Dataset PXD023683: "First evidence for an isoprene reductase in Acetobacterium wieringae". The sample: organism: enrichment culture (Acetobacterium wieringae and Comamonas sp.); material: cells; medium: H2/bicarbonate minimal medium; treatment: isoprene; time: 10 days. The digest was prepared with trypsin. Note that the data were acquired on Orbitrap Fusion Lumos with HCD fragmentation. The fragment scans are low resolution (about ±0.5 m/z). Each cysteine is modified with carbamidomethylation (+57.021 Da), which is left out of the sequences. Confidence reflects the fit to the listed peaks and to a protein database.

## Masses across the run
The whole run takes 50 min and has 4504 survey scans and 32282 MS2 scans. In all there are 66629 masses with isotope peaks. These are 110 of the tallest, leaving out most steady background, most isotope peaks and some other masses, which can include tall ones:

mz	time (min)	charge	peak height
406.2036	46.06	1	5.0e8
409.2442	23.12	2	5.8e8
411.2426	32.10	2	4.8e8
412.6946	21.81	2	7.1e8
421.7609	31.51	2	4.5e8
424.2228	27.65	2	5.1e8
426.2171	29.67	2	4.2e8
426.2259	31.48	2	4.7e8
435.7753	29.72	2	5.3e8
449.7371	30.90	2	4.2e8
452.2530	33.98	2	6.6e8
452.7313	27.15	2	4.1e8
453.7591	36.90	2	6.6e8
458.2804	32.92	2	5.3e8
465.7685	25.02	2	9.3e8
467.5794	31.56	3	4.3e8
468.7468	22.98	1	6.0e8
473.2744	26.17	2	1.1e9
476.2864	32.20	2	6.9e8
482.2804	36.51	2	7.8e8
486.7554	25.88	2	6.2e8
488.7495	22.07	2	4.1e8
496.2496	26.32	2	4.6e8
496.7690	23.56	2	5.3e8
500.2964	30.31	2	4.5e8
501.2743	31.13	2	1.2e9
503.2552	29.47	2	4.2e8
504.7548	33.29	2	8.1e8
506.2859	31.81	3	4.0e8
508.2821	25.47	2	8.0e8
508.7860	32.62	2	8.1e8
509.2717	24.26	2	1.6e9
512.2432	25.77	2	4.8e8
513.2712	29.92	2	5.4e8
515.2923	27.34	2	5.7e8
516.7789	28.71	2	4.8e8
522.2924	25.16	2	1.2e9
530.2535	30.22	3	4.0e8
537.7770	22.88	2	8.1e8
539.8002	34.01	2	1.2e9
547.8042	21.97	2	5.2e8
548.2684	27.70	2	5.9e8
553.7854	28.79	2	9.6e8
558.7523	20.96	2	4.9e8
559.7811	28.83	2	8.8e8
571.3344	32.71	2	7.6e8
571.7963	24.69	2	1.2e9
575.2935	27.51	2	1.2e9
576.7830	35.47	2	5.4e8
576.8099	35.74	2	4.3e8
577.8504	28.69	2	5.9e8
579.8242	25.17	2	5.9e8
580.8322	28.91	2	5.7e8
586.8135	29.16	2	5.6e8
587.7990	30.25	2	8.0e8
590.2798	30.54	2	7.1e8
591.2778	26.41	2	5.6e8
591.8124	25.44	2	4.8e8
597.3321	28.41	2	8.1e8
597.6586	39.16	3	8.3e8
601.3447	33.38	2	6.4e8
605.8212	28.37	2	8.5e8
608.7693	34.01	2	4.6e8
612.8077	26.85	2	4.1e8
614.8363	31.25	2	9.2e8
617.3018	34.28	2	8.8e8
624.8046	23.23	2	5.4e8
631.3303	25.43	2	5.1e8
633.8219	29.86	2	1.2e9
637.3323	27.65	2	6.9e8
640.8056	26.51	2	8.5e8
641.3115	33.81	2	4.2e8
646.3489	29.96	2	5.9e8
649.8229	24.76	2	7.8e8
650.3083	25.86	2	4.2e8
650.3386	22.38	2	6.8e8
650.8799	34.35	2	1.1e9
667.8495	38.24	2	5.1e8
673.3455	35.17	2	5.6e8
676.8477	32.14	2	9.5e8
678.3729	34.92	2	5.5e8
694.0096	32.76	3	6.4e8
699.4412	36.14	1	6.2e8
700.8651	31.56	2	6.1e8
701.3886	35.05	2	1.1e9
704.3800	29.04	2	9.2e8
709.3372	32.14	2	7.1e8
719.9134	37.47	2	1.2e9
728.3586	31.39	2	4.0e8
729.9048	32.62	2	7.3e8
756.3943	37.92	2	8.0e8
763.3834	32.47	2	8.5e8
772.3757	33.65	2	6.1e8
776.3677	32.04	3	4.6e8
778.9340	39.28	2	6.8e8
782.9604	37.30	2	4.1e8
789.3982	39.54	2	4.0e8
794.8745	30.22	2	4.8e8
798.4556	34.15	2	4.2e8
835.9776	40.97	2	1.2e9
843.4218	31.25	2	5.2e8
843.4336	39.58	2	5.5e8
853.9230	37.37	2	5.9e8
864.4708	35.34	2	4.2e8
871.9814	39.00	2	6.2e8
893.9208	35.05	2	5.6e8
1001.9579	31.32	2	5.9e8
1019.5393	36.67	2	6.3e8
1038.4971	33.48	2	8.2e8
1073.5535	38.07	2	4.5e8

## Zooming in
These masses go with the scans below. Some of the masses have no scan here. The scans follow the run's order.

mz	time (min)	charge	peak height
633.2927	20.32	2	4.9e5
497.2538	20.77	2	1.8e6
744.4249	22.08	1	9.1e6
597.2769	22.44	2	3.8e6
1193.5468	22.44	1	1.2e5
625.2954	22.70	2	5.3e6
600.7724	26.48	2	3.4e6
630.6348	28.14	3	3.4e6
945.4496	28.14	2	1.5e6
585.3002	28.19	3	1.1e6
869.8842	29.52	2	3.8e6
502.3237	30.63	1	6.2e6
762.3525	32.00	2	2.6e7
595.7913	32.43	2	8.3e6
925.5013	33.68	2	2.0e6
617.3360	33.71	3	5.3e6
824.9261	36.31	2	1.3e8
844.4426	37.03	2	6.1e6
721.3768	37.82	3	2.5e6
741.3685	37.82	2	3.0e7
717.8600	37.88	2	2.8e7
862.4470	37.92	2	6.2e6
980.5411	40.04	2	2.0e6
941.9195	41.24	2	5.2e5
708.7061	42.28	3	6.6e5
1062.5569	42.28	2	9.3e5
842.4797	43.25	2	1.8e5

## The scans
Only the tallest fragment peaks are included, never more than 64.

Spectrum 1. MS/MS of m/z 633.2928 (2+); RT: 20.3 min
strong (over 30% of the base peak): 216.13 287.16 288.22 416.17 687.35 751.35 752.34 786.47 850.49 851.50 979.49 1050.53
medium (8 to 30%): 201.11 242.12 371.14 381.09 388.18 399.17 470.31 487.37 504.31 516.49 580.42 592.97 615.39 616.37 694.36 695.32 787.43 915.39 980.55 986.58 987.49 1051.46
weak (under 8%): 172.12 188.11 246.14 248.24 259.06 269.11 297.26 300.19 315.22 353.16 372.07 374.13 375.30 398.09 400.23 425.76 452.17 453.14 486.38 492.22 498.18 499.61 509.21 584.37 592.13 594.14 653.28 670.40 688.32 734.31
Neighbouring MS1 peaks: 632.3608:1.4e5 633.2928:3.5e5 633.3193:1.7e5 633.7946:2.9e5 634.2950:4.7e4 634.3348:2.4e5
Call: TNAEVGNAQM[Oxidation]SK (near certain, 98%)
Fragment matches: {"188.11": "a2", "216.13": "b2", "269.11": "b3-18", "287.16": "b3", "381.09": "y3", "388.18": "a4", "399.17": "b4-17", "400.23": "b4-17 13C", "416.17": "b4", "425.76": "y8^2", "487.37": "a5", "492.22": "y4-17", "498.18": "b5-17", "509.21": "y4", "580.42": "y5", "694.36": "y6", "734.31": "y7-17", "751.35": "y7", "752.34": "y7 13C", "850.49": "y8", "851.50": "y8 13C", "979.49": "y9", "980.55": "y9 13C", "1050.53": "y10", "1051.46": "y10 13C"}

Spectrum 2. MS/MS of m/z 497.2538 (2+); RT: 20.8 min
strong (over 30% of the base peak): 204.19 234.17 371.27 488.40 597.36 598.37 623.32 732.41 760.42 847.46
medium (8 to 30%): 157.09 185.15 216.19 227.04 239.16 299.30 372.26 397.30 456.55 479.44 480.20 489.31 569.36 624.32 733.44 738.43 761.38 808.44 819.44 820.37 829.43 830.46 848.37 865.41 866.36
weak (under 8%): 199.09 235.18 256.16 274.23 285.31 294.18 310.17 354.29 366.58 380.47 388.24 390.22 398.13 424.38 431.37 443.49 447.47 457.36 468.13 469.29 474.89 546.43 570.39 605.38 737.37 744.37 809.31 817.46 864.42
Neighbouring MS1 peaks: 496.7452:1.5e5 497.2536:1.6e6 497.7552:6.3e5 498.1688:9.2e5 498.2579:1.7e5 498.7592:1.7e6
Call: VRDPEYSK (near certain, 99%)
Fragment matches: {"216.19": "y2-18", "234.17": "y2", "239.16": "b2-17", "256.16": "b2", "299.30": "b5^2", "354.29": "b3-17", "371.27": "b3", "372.26": "b3 13C", "397.30": "y3", "398.13": "y3 13C", "488.40": "p-18^2", "569.36": "a5", "597.36": "b5", "598.37": "b5 13C", "605.38": "y5-18", "623.32": "y5", "624.32": "y5 13C", "738.43": "y6", "760.42": "b6", "761.38": "b6 13C", "819.44": "a7", "829.43": "b7-18", "847.46": "b7", "848.37": "b7 13C"}

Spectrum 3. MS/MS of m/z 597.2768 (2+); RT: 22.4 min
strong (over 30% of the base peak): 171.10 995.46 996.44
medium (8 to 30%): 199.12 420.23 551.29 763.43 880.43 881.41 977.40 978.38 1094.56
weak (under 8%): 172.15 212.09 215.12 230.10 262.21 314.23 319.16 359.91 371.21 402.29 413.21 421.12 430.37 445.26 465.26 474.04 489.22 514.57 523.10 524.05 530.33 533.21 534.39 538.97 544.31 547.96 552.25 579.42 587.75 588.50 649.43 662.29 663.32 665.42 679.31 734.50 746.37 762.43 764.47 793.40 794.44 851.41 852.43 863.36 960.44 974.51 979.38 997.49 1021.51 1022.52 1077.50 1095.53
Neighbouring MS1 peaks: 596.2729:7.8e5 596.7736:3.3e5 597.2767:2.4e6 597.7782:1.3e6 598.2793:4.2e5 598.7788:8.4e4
Call: VVDSNQMTGDK (near certain, 99%)
Fragment matches: {"171.10": "a2", "199.12": "b2", "262.21": "y2", "314.23": "b3", "319.16": "y3", "420.23": "y4", "421.12": "y4 13C", "547.96": "y10^2", "551.29": "y5", "552.25": "y5 13C", "588.50": "p-18^2", "662.29": "y6-17", "663.32": "y6-17 13C", "679.31": "y6", "746.37": "a7", "793.40": "y7", "794.44": "y7 13C", "863.36": "y8-17", "880.43": "y8", "881.41": "y8 13C", "977.40": "y9-18", "978.38": "y9-17", "979.38": "y9-17 13C", "995.46": "y9", "996.44": "y9 13C", "1077.50": "y10-17", "1094.56": "y10", "1095.53": "y10 13C"}

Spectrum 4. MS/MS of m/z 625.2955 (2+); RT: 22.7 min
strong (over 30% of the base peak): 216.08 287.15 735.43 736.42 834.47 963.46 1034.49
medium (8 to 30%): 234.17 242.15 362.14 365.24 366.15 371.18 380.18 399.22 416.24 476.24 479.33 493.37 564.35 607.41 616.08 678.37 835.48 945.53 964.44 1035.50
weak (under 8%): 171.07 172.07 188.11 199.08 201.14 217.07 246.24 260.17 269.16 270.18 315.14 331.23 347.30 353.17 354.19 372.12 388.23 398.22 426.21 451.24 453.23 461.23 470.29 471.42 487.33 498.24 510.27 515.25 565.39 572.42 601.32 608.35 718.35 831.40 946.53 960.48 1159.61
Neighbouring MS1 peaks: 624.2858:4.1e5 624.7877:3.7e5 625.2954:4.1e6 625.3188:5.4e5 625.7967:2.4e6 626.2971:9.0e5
Compared with scan 1, the neutral mass is about 15.99 Da lighter. Shared peaks include that scan's b2, b3 and b4. Shifted by that mass: scan 1's y3 to 365.24, y4 to 493.37, y5 to 564.35, y6 to 678.37, y7 to 735.43.
Call: TNAEVGNAQMSK (near certain, 99%)
Fragment matches: {"188.11": "a2", "199.08": "b2-17", "216.08": "b2", "234.17": "y2", "269.16": "b3-18", "270.18": "b3-17", "287.15": "b3", "347.30": "y3-18", "365.24": "y3", "388.23": "a4", "398.22": "b4-18", "399.22": "b4-17", "416.24": "b4", "476.24": "y4-17", "487.33": "a5", "493.37": "y4", "498.24": "b5-17", "515.25": "b5", "564.35": "y5", "565.39": "y5 13C", "572.42": "b6", "678.37": "y6", "718.35": "y7-17", "735.43": "y7", "736.42": "y7 13C", "834.47": "y8", "835.48": "y8 13C", "945.53": "y9-18", "963.46": "y9", "964.44": "y9 13C", "1034.49": "y10", "1035.50": "y10 13C"}

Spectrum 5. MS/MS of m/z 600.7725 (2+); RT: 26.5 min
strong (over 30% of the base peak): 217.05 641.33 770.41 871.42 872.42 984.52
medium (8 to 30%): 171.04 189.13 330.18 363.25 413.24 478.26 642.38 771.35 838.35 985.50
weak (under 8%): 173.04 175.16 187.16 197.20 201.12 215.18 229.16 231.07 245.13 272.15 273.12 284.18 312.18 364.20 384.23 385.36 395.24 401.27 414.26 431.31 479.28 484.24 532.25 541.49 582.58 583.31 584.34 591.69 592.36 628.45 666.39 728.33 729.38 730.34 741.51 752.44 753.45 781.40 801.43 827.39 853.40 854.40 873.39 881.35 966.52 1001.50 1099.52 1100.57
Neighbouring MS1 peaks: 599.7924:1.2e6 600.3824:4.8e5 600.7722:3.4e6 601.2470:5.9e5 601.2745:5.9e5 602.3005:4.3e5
Call: TDLTEYDTSR (near certain, 99%)
Fragment matches: {"175.16": "y1", "189.13": "a2", "217.05": "b2", "245.13": "y2-17", "312.18": "b3-18", "330.18": "b3", "363.25": "y3", "364.20": "y3 13C", "413.24": "b4-18", "431.31": "b4", "478.26": "y4", "479.28": "y4 13C", "532.25": "a5", "641.33": "y5", "642.38": "y5 13C", "752.44": "y6-18", "753.45": "y6-18 13C", "770.41": "y6", "771.35": "y6 13C", "838.35": "b7", "853.40": "y7-18", "871.42": "y7", "872.42": "y7 13C", "966.52": "y8-18", "984.52": "y8", "985.50": "y8 13C", "1099.52": "y9", "1100.57": "y9 13C"}

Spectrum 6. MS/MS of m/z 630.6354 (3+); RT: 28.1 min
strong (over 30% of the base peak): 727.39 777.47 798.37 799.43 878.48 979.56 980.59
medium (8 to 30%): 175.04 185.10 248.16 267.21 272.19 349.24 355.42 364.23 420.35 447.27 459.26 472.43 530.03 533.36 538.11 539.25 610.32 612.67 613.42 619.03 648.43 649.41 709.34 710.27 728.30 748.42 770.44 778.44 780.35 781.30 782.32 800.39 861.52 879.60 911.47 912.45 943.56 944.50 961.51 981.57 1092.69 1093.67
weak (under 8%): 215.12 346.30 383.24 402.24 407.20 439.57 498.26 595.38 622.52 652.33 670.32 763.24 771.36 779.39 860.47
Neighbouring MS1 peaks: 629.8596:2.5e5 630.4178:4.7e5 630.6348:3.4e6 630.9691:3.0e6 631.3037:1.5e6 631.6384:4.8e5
Call: EHGTMNGAITTEDIATTK (near certain, 99%)
Fragment matches: {"248.16": "y2", "267.21": "b2", "349.24": "y3", "364.23": "b7^2", "402.24": "y4-18", "407.20": "b4-18", "420.35": "y4", "447.27": "b9-18^2", "533.36": "y5", "648.43": "y6", "649.41": "y6 13C", "652.33": "b6-18", "670.32": "b6", "709.34": "b7-18", "710.27": "b7-18 13C", "727.39": "b7", "728.30": "b7 13C", "777.47": "y7", "778.44": "y7 13C", "780.35": "b8-18", "798.37": "b8", "799.43": "b8 13C", "860.47": "y8-18", "861.52": "y8-17", "878.48": "y8", "879.60": "y8 13C", "911.47": "b9", "912.45": "b9 13C", "961.51": "y9-18", "979.56": "y9", "980.59": "y9 13C", "1092.69": "y10", "1093.67": "y10 13C"}

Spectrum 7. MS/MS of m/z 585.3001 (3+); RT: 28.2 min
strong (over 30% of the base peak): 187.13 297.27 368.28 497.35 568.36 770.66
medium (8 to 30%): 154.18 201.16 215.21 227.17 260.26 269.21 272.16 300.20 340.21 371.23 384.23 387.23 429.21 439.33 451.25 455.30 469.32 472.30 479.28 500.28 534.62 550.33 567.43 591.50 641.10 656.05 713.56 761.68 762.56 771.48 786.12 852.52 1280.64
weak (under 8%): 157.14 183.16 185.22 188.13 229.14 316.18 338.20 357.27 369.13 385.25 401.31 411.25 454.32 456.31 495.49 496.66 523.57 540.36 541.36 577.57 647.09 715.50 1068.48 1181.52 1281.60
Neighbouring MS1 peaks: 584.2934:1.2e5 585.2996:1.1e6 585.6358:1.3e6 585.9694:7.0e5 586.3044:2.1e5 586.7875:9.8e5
Call: TINDTYGHHAGDLVLK (very likely, 85%)
Fragment matches: {"187.13": "a2", "215.21": "b2", "260.26": "y2", "371.23": "b10^3", "454.32": "y4-18", "455.30": "y4-17", "456.31": "y4-17 13C", "472.30": "y4", "495.49": "y9^2", "647.09": "y12-18^2", "656.05": "y12^2", "713.56": "y13^2", "715.50": "y7", "770.66": "y14^2", "852.52": "y8"}

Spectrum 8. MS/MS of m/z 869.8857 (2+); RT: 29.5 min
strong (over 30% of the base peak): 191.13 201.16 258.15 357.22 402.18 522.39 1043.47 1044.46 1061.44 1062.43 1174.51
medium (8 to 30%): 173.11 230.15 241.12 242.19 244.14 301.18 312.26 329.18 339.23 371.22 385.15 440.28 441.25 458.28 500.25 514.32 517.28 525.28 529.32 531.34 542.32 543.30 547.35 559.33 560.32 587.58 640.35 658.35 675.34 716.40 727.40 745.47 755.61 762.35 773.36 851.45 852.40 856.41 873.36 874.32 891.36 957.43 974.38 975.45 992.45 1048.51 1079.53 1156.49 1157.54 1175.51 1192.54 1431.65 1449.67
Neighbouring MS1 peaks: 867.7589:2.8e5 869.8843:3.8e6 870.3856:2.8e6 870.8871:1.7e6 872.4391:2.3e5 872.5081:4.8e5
Call: ASNEGTDSETSIQEVTA (near certain, 99%)
Fragment matches: {"173.11": "y2-18", "191.13": "y2", "385.15": "b4-17", "402.18": "b4", "441.25": "b5-18", "529.32": "y5-18", "542.32": "b6-18", "547.35": "y5", "560.32": "b6", "658.35": "b7-17", "675.34": "b7", "762.35": "b8", "873.36": "b9-18", "891.36": "b9", "974.38": "b10-18", "992.45": "b10", "1061.44": "b11-18", "1062.43": "b11-18 13C", "1079.53": "b11", "1174.51": "b12-18", "1192.54": "b12", "1431.65": "b14-18", "1449.67": "b14"}

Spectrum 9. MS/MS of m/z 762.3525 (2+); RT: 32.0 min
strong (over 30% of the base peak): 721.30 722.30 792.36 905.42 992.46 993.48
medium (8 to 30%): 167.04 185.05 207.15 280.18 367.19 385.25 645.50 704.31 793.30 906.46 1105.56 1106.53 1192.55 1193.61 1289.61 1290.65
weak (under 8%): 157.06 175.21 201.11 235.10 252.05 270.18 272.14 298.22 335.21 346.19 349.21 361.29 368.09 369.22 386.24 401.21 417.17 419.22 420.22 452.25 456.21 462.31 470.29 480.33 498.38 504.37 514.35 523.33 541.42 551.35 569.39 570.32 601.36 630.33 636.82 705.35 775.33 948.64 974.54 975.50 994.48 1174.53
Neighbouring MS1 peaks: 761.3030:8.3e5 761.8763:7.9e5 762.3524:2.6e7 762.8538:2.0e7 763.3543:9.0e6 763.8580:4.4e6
Call: YAPSISLAPCECR (near certain, 99%)
Fragment matches: {"157.06": "y1-18", "175.21": "y1", "207.15": "a2", "235.10": "b2", "335.21": "y2", "401.21": "b4-18", "419.22": "b4", "504.37": "a5", "514.35": "b5-18", "601.36": "b6-18", "645.50": "y11^2", "704.31": "y5-17", "705.35": "y5-17 13C", "721.30": "y5", "722.30": "y5 13C", "775.33": "y6-17", "792.36": "y6", "793.30": "y6 13C", "905.42": "y7", "906.46": "y7 13C", "974.54": "y8-18", "992.46": "y8", "993.48": "y8 13C", "1105.56": "y9", "1106.53": "y9 13C", "1174.53": "y10-18", "1192.55": "y10", "1193.61": "y10 13C", "1289.61": "y11", "1290.65": "y11 13C"}

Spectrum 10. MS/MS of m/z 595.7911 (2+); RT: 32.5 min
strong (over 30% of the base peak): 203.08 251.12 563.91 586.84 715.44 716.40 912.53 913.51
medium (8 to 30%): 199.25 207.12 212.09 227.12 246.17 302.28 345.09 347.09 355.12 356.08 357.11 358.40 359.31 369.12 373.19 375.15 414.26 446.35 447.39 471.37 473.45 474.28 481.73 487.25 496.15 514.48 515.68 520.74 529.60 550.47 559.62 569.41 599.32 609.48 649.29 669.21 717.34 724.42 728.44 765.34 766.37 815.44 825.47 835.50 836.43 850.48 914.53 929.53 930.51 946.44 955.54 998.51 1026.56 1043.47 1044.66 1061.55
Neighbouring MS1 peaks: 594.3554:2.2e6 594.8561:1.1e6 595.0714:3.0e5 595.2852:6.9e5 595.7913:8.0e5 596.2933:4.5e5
Call: FMSTDYSLVK (near certain, 99%)
Fragment matches: {"246.17": "y2", "251.12": "a2", "446.35": "y4", "586.84": "p-18^2", "609.48": "y5", "724.42": "y6", "825.47": "y7", "912.53": "y8", "913.51": "y8 13C", "1026.56": "b9-18 or y9-17", "1043.47": "y9"}

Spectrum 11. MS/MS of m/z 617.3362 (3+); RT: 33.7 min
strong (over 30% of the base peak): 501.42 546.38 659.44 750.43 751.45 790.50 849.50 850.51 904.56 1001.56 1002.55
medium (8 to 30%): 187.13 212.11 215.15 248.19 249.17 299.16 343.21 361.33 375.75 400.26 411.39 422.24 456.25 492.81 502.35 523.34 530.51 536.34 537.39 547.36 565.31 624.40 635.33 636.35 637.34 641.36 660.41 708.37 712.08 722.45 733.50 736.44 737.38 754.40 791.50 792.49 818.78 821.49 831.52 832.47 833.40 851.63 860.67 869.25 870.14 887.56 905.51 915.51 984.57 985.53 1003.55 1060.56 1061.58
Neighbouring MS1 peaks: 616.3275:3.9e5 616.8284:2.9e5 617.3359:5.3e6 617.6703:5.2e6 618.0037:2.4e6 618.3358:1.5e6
Call: ITVNHANVPNMLGQITK (near certain, 99%)
Fragment matches: {"187.13": "a2", "215.15": "b2", "248.19": "y2", "361.33": "y3", "375.75": "b7^2", "400.26": "a4", "501.42": "y9^2", "546.38": "y5", "565.31": "b5", "636.35": "b6", "659.44": "y6", "660.41": "y6 13C", "712.08": "y13^2", "722.45": "a7", "736.44": "b14-18^2", "750.43": "b7", "751.45": "b7 13C", "790.50": "y7", "791.50": "y7 13C", "818.78": "y15^2", "831.52": "b8-18", "849.50": "b8", "850.51": "b8 13C", "869.25": "y16^2", "904.56": "y8", "905.51": "y8 13C", "984.57": "y9-17", "985.53": "y9-17 13C", "1001.56": "y9", "1002.55": "y9 13C", "1060.56": "b10", "1061.58": "b10 13C"}

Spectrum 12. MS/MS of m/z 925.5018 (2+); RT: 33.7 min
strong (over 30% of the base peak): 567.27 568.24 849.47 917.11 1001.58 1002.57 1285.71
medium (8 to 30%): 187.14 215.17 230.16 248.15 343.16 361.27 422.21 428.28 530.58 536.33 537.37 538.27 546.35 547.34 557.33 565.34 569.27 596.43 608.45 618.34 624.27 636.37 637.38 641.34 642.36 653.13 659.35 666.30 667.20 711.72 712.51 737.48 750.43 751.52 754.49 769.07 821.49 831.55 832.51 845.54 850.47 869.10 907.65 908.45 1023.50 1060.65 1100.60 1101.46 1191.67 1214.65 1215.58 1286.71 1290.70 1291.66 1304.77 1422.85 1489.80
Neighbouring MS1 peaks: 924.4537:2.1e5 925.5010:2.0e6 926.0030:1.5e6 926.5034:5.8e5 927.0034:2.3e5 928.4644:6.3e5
Same neutral mass as scan 11, in a different charge state and at about the same time. The peaks in common include scan 11's b8, b10, y2, y3, y5, y6, y9 and y16^2.
Call: ITVNHANVPNMLGQITK (near certain, 99%)
Fragment matches: {"187.14": "a2", "215.17": "b2", "230.16": "y2-18", "248.15": "y2", "361.27": "y3", "428.28": "b4", "537.37": "a5", "546.35": "y5", "565.34": "b5", "596.43": "b11^2", "618.34": "b6-18", "636.37": "b6", "637.38": "b6 13C", "659.35": "y6", "750.43": "b7", "751.52": "b7 13C", "769.07": "y14^2", "821.49": "a8", "831.55": "b8-18", "832.51": "b8-17", "849.47": "b8", "850.47": "b8 13C", "869.10": "y16^2", "1001.58": "y9", "1002.57": "y9 13C", "1060.65": "b10", "1100.60": "y10", "1191.67": "b11", "1214.65": "y11", "1215.58": "y11 13C", "1285.71": "y12", "1304.77": "b12", "1422.85": "y13", "1489.80": "b14"}

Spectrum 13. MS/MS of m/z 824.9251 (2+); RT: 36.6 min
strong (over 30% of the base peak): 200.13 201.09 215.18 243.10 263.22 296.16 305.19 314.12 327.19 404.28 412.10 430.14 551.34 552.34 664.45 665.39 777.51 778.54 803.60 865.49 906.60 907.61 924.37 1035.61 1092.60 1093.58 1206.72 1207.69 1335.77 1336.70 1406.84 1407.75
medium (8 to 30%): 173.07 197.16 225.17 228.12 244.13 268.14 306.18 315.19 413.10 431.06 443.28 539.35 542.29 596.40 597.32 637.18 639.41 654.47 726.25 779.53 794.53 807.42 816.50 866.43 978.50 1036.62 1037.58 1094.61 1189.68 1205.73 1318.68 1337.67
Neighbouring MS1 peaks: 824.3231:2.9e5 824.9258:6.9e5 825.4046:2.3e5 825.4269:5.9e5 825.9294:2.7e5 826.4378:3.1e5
Call: ELAENGEEILFVGTK (near certain, 99%)
Fragment matches: {"215.18": "a2", "225.17": "b2-18", "243.10": "b2", "296.16": "b3-18", "305.19": "y3", "314.12": "b3", "404.28": "y4", "443.28": "b4", "539.35": "b5-18", "551.34": "y5", "552.34": "y5 13C", "596.40": "b6-18", "597.32": "b6-17", "664.45": "y6", "665.39": "y6 13C", "726.25": "b7-17", "777.51": "y7", "778.54": "y7 13C", "906.60": "y8", "907.61": "y8 13C", "1035.61": "y9", "1036.62": "y9 13C", "1092.60": "y10", "1093.58": "y10 13C", "1189.68": "y11-17", "1206.72": "y11", "1207.69": "y11 13C", "1318.68": "y12-17", "1335.77": "y12", "1336.70": "y12 13C", "1406.84": "y13", "1407.75": "y13 13C"}

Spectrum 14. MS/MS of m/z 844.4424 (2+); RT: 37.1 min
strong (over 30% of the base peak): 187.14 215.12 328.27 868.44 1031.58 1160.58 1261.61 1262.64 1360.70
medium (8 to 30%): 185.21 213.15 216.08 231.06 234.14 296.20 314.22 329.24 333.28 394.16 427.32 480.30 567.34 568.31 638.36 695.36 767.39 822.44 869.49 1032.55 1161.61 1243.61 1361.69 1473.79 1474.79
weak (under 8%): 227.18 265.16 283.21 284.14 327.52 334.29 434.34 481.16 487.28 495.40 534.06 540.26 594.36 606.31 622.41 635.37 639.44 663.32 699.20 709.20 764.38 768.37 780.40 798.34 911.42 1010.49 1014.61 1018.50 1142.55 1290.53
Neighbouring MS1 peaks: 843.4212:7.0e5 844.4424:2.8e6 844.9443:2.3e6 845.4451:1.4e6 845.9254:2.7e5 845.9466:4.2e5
Call: TLLVTEYTEASFVSK (near certain, 99%)
Fragment matches: {"187.14": "a2", "215.12": "b2", "234.14": "y2", "328.27": "b3", "333.28": "y3", "427.32": "b4", "480.30": "y4", "481.16": "y4 13C", "567.34": "y5", "568.31": "y5 13C", "622.41": "y11-18^2", "638.36": "y6", "767.39": "y7", "768.37": "y7 13C", "868.44": "y8", "869.49": "y8 13C", "1014.61": "y9-17", "1031.58": "y9", "1142.55": "y10-18", "1160.58": "y10", "1161.61": "y10 13C", "1243.61": "y11-18", "1261.61": "y11", "1262.64": "y11 13C", "1360.70": "y12", "1361.69": "y12 13C", "1473.79": "y13", "1474.79": "y13 13C"}

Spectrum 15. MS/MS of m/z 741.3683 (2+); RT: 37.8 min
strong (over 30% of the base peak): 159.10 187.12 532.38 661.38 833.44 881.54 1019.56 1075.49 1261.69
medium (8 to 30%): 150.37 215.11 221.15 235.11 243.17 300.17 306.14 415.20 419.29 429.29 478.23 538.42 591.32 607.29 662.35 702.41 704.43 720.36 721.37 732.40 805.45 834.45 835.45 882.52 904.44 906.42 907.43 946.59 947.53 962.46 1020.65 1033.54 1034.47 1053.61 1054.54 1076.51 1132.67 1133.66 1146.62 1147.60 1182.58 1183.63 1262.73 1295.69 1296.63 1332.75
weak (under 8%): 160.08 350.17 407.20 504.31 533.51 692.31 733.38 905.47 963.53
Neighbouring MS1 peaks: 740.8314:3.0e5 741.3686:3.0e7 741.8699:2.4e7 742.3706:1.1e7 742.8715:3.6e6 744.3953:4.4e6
Call: SVLEGDPHALIEAM (near certain, 99%)
Fragment matches: {"159.10": "a2", "187.12": "b2", "221.15": "y2", "300.17": "b3", "350.17": "y3", "429.29": "b4", "732.40": "p-18^2", "835.45": "b8", "881.54": "y8", "882.52": "y8 13C", "906.42": "b9", "907.43": "b9 13C", "1019.56": "b10", "1020.65": "b10 13C", "1053.61": "y10", "1054.54": "y10 13C", "1132.67": "b11", "1133.66": "b11 13C", "1182.58": "y11", "1183.63": "y11 13C", "1261.69": "b12", "1262.73": "b12 13C", "1295.69": "y12", "1296.63": "y12 13C", "1332.75": "b13"}

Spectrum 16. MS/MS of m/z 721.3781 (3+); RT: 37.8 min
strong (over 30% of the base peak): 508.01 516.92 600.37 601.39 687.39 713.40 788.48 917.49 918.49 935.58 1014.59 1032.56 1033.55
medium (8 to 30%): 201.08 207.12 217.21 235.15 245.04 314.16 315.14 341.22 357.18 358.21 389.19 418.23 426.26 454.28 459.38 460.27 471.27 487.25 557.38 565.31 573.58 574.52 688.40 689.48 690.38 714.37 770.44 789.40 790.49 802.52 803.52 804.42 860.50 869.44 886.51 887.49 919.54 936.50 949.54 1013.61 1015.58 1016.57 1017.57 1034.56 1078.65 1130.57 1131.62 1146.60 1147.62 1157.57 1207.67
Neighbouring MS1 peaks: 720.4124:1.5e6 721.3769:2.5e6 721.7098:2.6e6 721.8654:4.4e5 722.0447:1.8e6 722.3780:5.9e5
Call: NKDEIIFGVNPFTSPENIK (near certain, 99%)
Fragment matches: {"357.18": "b6^2 or y3-17", "358.21": "b3", "487.25": "b4", "516.92": "y9^2", "600.37": "y5 or b5", "687.39": "y6", "688.40": "y6 13C", "713.40": "b6", "714.37": "b6 13C", "770.44": "y7-18", "788.48": "y7", "789.40": "y7 13C", "860.50": "b7", "917.49": "b8", "918.49": "b8 13C", "935.58": "y8", "936.50": "y8 13C", "1032.56": "y9", "1033.55": "y9 13C", "1130.57": "b10", "1131.62": "b10 13C", "1146.60": "y10", "1147.62": "y10 13C"}

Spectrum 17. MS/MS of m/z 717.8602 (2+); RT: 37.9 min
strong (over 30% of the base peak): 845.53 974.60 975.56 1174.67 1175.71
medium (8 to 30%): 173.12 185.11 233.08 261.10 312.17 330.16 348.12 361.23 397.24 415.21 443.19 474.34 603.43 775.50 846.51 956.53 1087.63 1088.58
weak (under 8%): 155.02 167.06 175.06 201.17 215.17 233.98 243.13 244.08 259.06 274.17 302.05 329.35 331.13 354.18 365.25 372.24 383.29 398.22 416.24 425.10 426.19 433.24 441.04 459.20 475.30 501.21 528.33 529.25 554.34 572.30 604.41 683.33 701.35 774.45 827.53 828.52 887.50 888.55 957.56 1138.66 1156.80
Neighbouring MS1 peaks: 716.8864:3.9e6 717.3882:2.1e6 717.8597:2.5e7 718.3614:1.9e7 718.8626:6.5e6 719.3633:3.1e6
Call: EMSIEELELSVR (near certain, 99%)
Fragment matches: {"175.06": "y1", "233.08": "a2", "243.13": "b2-18", "261.10": "b2", "274.17": "y2", "330.16": "b3-18", "348.12": "b3", "361.23": "y3", "433.24": "a4", "443.19": "b4-18", "474.34": "y4", "475.30": "y4 13C", "572.30": "b5-18", "603.43": "y5", "604.41": "y5 13C", "701.35": "b6-18", "827.53": "y7-18", "845.53": "y7", "846.51": "y7 13C", "956.53": "y8-18", "974.60": "y8", "975.56": "y8 13C", "1087.63": "y9", "1088.58": "y9 13C", "1174.67": "y10", "1175.71": "y10 13C"}

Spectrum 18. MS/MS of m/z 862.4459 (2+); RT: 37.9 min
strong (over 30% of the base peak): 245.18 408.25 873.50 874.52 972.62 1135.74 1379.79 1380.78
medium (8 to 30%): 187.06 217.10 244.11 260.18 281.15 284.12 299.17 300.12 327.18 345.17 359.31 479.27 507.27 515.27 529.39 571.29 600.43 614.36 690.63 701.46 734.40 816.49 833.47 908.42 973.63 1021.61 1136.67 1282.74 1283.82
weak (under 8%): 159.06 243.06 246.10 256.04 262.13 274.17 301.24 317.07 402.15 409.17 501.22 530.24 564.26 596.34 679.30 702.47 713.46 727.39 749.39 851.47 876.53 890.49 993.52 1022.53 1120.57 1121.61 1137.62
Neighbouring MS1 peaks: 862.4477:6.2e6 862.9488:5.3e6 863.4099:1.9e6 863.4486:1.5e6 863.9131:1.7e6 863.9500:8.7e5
Call: ADGTPFYVGDTAGIVLK (near certain, 99%)
Fragment matches: {"159.06": "a2", "187.06": "b2", "244.11": "b3", "260.18": "y2", "317.07": "a4", "327.18": "b4-18", "345.17": "b4", "359.31": "y3", "529.39": "y5", "530.24": "y5 13C", "571.29": "b6-18", "600.43": "y6", "690.63": "y13^2", "701.46": "y7", "702.47": "y7 13C", "734.40": "b7-18", "816.49": "y8", "833.47": "b8-18", "851.47": "b8", "873.50": "y9", "874.52": "y9 13C", "890.49": "b9-18", "908.42": "b9", "972.62": "y10", "973.63": "y10 13C", "1135.74": "y11", "1136.67": "y11 13C", "1282.74": "y12", "1283.82": "y12 13C", "1379.79": "y13", "1380.78": "y13 13C"}

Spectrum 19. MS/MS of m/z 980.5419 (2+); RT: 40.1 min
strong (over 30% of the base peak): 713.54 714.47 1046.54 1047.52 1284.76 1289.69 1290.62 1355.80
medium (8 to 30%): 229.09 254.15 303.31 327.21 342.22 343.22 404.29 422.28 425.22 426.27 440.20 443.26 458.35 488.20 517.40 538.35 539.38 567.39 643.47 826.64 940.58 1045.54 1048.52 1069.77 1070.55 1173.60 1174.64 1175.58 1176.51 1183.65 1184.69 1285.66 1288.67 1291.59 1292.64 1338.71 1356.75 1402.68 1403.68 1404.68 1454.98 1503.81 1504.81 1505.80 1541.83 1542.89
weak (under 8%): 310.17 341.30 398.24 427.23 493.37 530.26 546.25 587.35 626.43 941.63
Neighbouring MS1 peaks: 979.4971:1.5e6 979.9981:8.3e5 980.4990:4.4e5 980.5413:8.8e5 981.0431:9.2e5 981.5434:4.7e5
Call: GTLFSVATNENIPVLTGVK (near certain, 99%)
Fragment matches: {"254.15": "b3-18", "303.31": "y3", "404.29": "y4", "488.20": "b5-18", "517.40": "y5", "587.35": "b6-18", "713.54": "y7", "714.47": "y7 13C", "826.64": "y8", "940.58": "y9", "941.63": "y9 13C", "1069.77": "y10", "1183.65": "y11", "1184.69": "y11 13C", "1284.76": "y12", "1285.66": "y12 13C", "1338.71": "y13-17", "1355.80": "y13", "1356.75": "y13 13C", "1454.98": "y14", "1541.83": "y15", "1542.89": "y15 13C"}

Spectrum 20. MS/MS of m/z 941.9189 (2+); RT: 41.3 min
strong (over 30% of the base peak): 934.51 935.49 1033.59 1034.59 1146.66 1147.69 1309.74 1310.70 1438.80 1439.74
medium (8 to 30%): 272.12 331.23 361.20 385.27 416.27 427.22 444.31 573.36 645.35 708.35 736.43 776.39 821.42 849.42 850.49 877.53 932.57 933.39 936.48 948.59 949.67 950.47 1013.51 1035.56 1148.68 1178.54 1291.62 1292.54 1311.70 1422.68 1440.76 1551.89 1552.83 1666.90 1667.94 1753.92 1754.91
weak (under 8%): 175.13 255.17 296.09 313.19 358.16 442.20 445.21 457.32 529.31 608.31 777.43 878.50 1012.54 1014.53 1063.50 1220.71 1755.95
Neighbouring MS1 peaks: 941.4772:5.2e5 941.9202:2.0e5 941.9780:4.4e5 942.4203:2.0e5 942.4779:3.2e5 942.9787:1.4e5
Call: DPTFMLDITNAMGDGER (very likely, 95%)
Fragment matches: {"175.13": "y1", "296.09": "b3-18", "361.20": "y3", "416.27": "y8-18^2", "776.39": "y14-18^2", "849.42": "y8", "850.49": "y8 13C", "950.47": "y9", "1063.50": "y10", "1178.54": "y11", "1291.62": "y12", "1292.54": "y12 13C", "1422.68": "y13", "1552.83": "y14-17"}

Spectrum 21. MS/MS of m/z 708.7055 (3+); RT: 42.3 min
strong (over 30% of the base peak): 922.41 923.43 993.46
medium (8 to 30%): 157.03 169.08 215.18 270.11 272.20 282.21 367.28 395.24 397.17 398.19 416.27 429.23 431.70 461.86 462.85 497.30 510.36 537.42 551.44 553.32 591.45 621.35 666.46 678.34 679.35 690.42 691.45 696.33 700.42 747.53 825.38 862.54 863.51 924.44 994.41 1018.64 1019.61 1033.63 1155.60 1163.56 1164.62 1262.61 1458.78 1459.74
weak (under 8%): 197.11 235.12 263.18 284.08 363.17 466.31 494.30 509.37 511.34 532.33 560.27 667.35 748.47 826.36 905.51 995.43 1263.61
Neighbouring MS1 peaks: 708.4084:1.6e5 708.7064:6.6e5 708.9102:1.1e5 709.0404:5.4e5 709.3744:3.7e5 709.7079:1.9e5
Call: GVDPALLPVVGIAPEWM[Oxidation]SEK (near certain, 98%)
Fragment matches: {"157.03": "b2", "272.20": "b3", "363.17": "y3", "461.86": "y7^2", "497.30": "y8^2", "553.32": "b6", "666.46": "b7", "667.35": "b7 13C", "678.34": "y5-18", "696.33": "y5", "825.38": "y6", "826.36": "y6 13C", "862.54": "b9", "863.51": "b9 13C", "905.51": "y7-17", "922.41": "y7", "923.43": "y7 13C", "993.46": "y8", "994.41": "y8 13C", "1018.64": "b11", "1019.61": "b11 13C", "1163.56": "y10", "1164.62": "y10 13C", "1262.61": "y11", "1263.61": "y11 13C", "1458.78": "y13", "1459.74": "y13 13C"}

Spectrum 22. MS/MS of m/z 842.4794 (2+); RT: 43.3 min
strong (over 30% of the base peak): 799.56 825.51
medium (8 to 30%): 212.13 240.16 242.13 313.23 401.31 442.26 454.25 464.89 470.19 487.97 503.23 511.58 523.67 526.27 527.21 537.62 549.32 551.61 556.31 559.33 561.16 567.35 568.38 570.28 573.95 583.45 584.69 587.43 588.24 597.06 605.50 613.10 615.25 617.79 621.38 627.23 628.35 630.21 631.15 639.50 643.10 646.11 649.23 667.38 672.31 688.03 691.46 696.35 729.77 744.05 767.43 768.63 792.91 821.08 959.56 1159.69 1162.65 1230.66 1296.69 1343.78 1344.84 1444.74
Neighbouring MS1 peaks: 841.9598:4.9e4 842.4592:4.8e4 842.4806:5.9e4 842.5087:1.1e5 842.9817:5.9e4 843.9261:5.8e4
Call: LAGVLASIDDGLLAIDK (very likely, 90%)
Fragment matches: {"242.13": "b3", "313.23": "a4", "454.25": "b5", "559.33": "y5", "672.31": "y6 or y13^2", "959.56": "y9", "1159.69": "y11", "1230.66": "y12", "1343.78": "y13", "1344.84": "y13 13C"}

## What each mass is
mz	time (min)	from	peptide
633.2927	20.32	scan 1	TNAEVGNAQM[Oxidation]SK
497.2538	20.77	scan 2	VRDPEYSK
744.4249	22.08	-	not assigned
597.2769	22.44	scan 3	VVDSNQMTGDK
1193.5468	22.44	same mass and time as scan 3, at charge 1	VVDSNQMTGDK
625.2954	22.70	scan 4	TNAEVGNAQMSK
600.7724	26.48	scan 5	TDLTEYDTSR
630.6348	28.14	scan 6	EHGTMNGAITTEDIATTK
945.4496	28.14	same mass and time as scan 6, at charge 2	EHGTMNGAITTEDIATTK
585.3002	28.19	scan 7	TINDTYGHHAGDLVLK
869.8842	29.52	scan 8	ASNEGTDSETSIQEVTA
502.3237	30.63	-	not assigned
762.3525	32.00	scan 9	YAPSISLAPCECR
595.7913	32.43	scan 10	FMSTDYSLVK
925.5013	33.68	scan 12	ITVNHANVPNMLGQITK
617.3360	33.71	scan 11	ITVNHANVPNMLGQITK
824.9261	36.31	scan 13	ELAENGEEILFVGTK
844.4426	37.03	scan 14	TLLVTEYTEASFVSK
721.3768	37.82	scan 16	NKDEIIFGVNPFTSPENIK
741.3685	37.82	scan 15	SVLEGDPHALIEAM
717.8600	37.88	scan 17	EMSIEELELSVR
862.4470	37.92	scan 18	ADGTPFYVGDTAGIVLK
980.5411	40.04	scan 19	GTLFSVATNENIPVLTGVK
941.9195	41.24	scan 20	DPTFMLDITNAMGDGER
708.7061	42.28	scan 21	GVDPALLPVVGIAPEWM[Oxidation]SEK
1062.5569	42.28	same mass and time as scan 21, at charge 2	GVDPALLPVVGIAPEWM[Oxidation]SEK
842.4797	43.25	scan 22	LAGVLASIDDGLLAIDK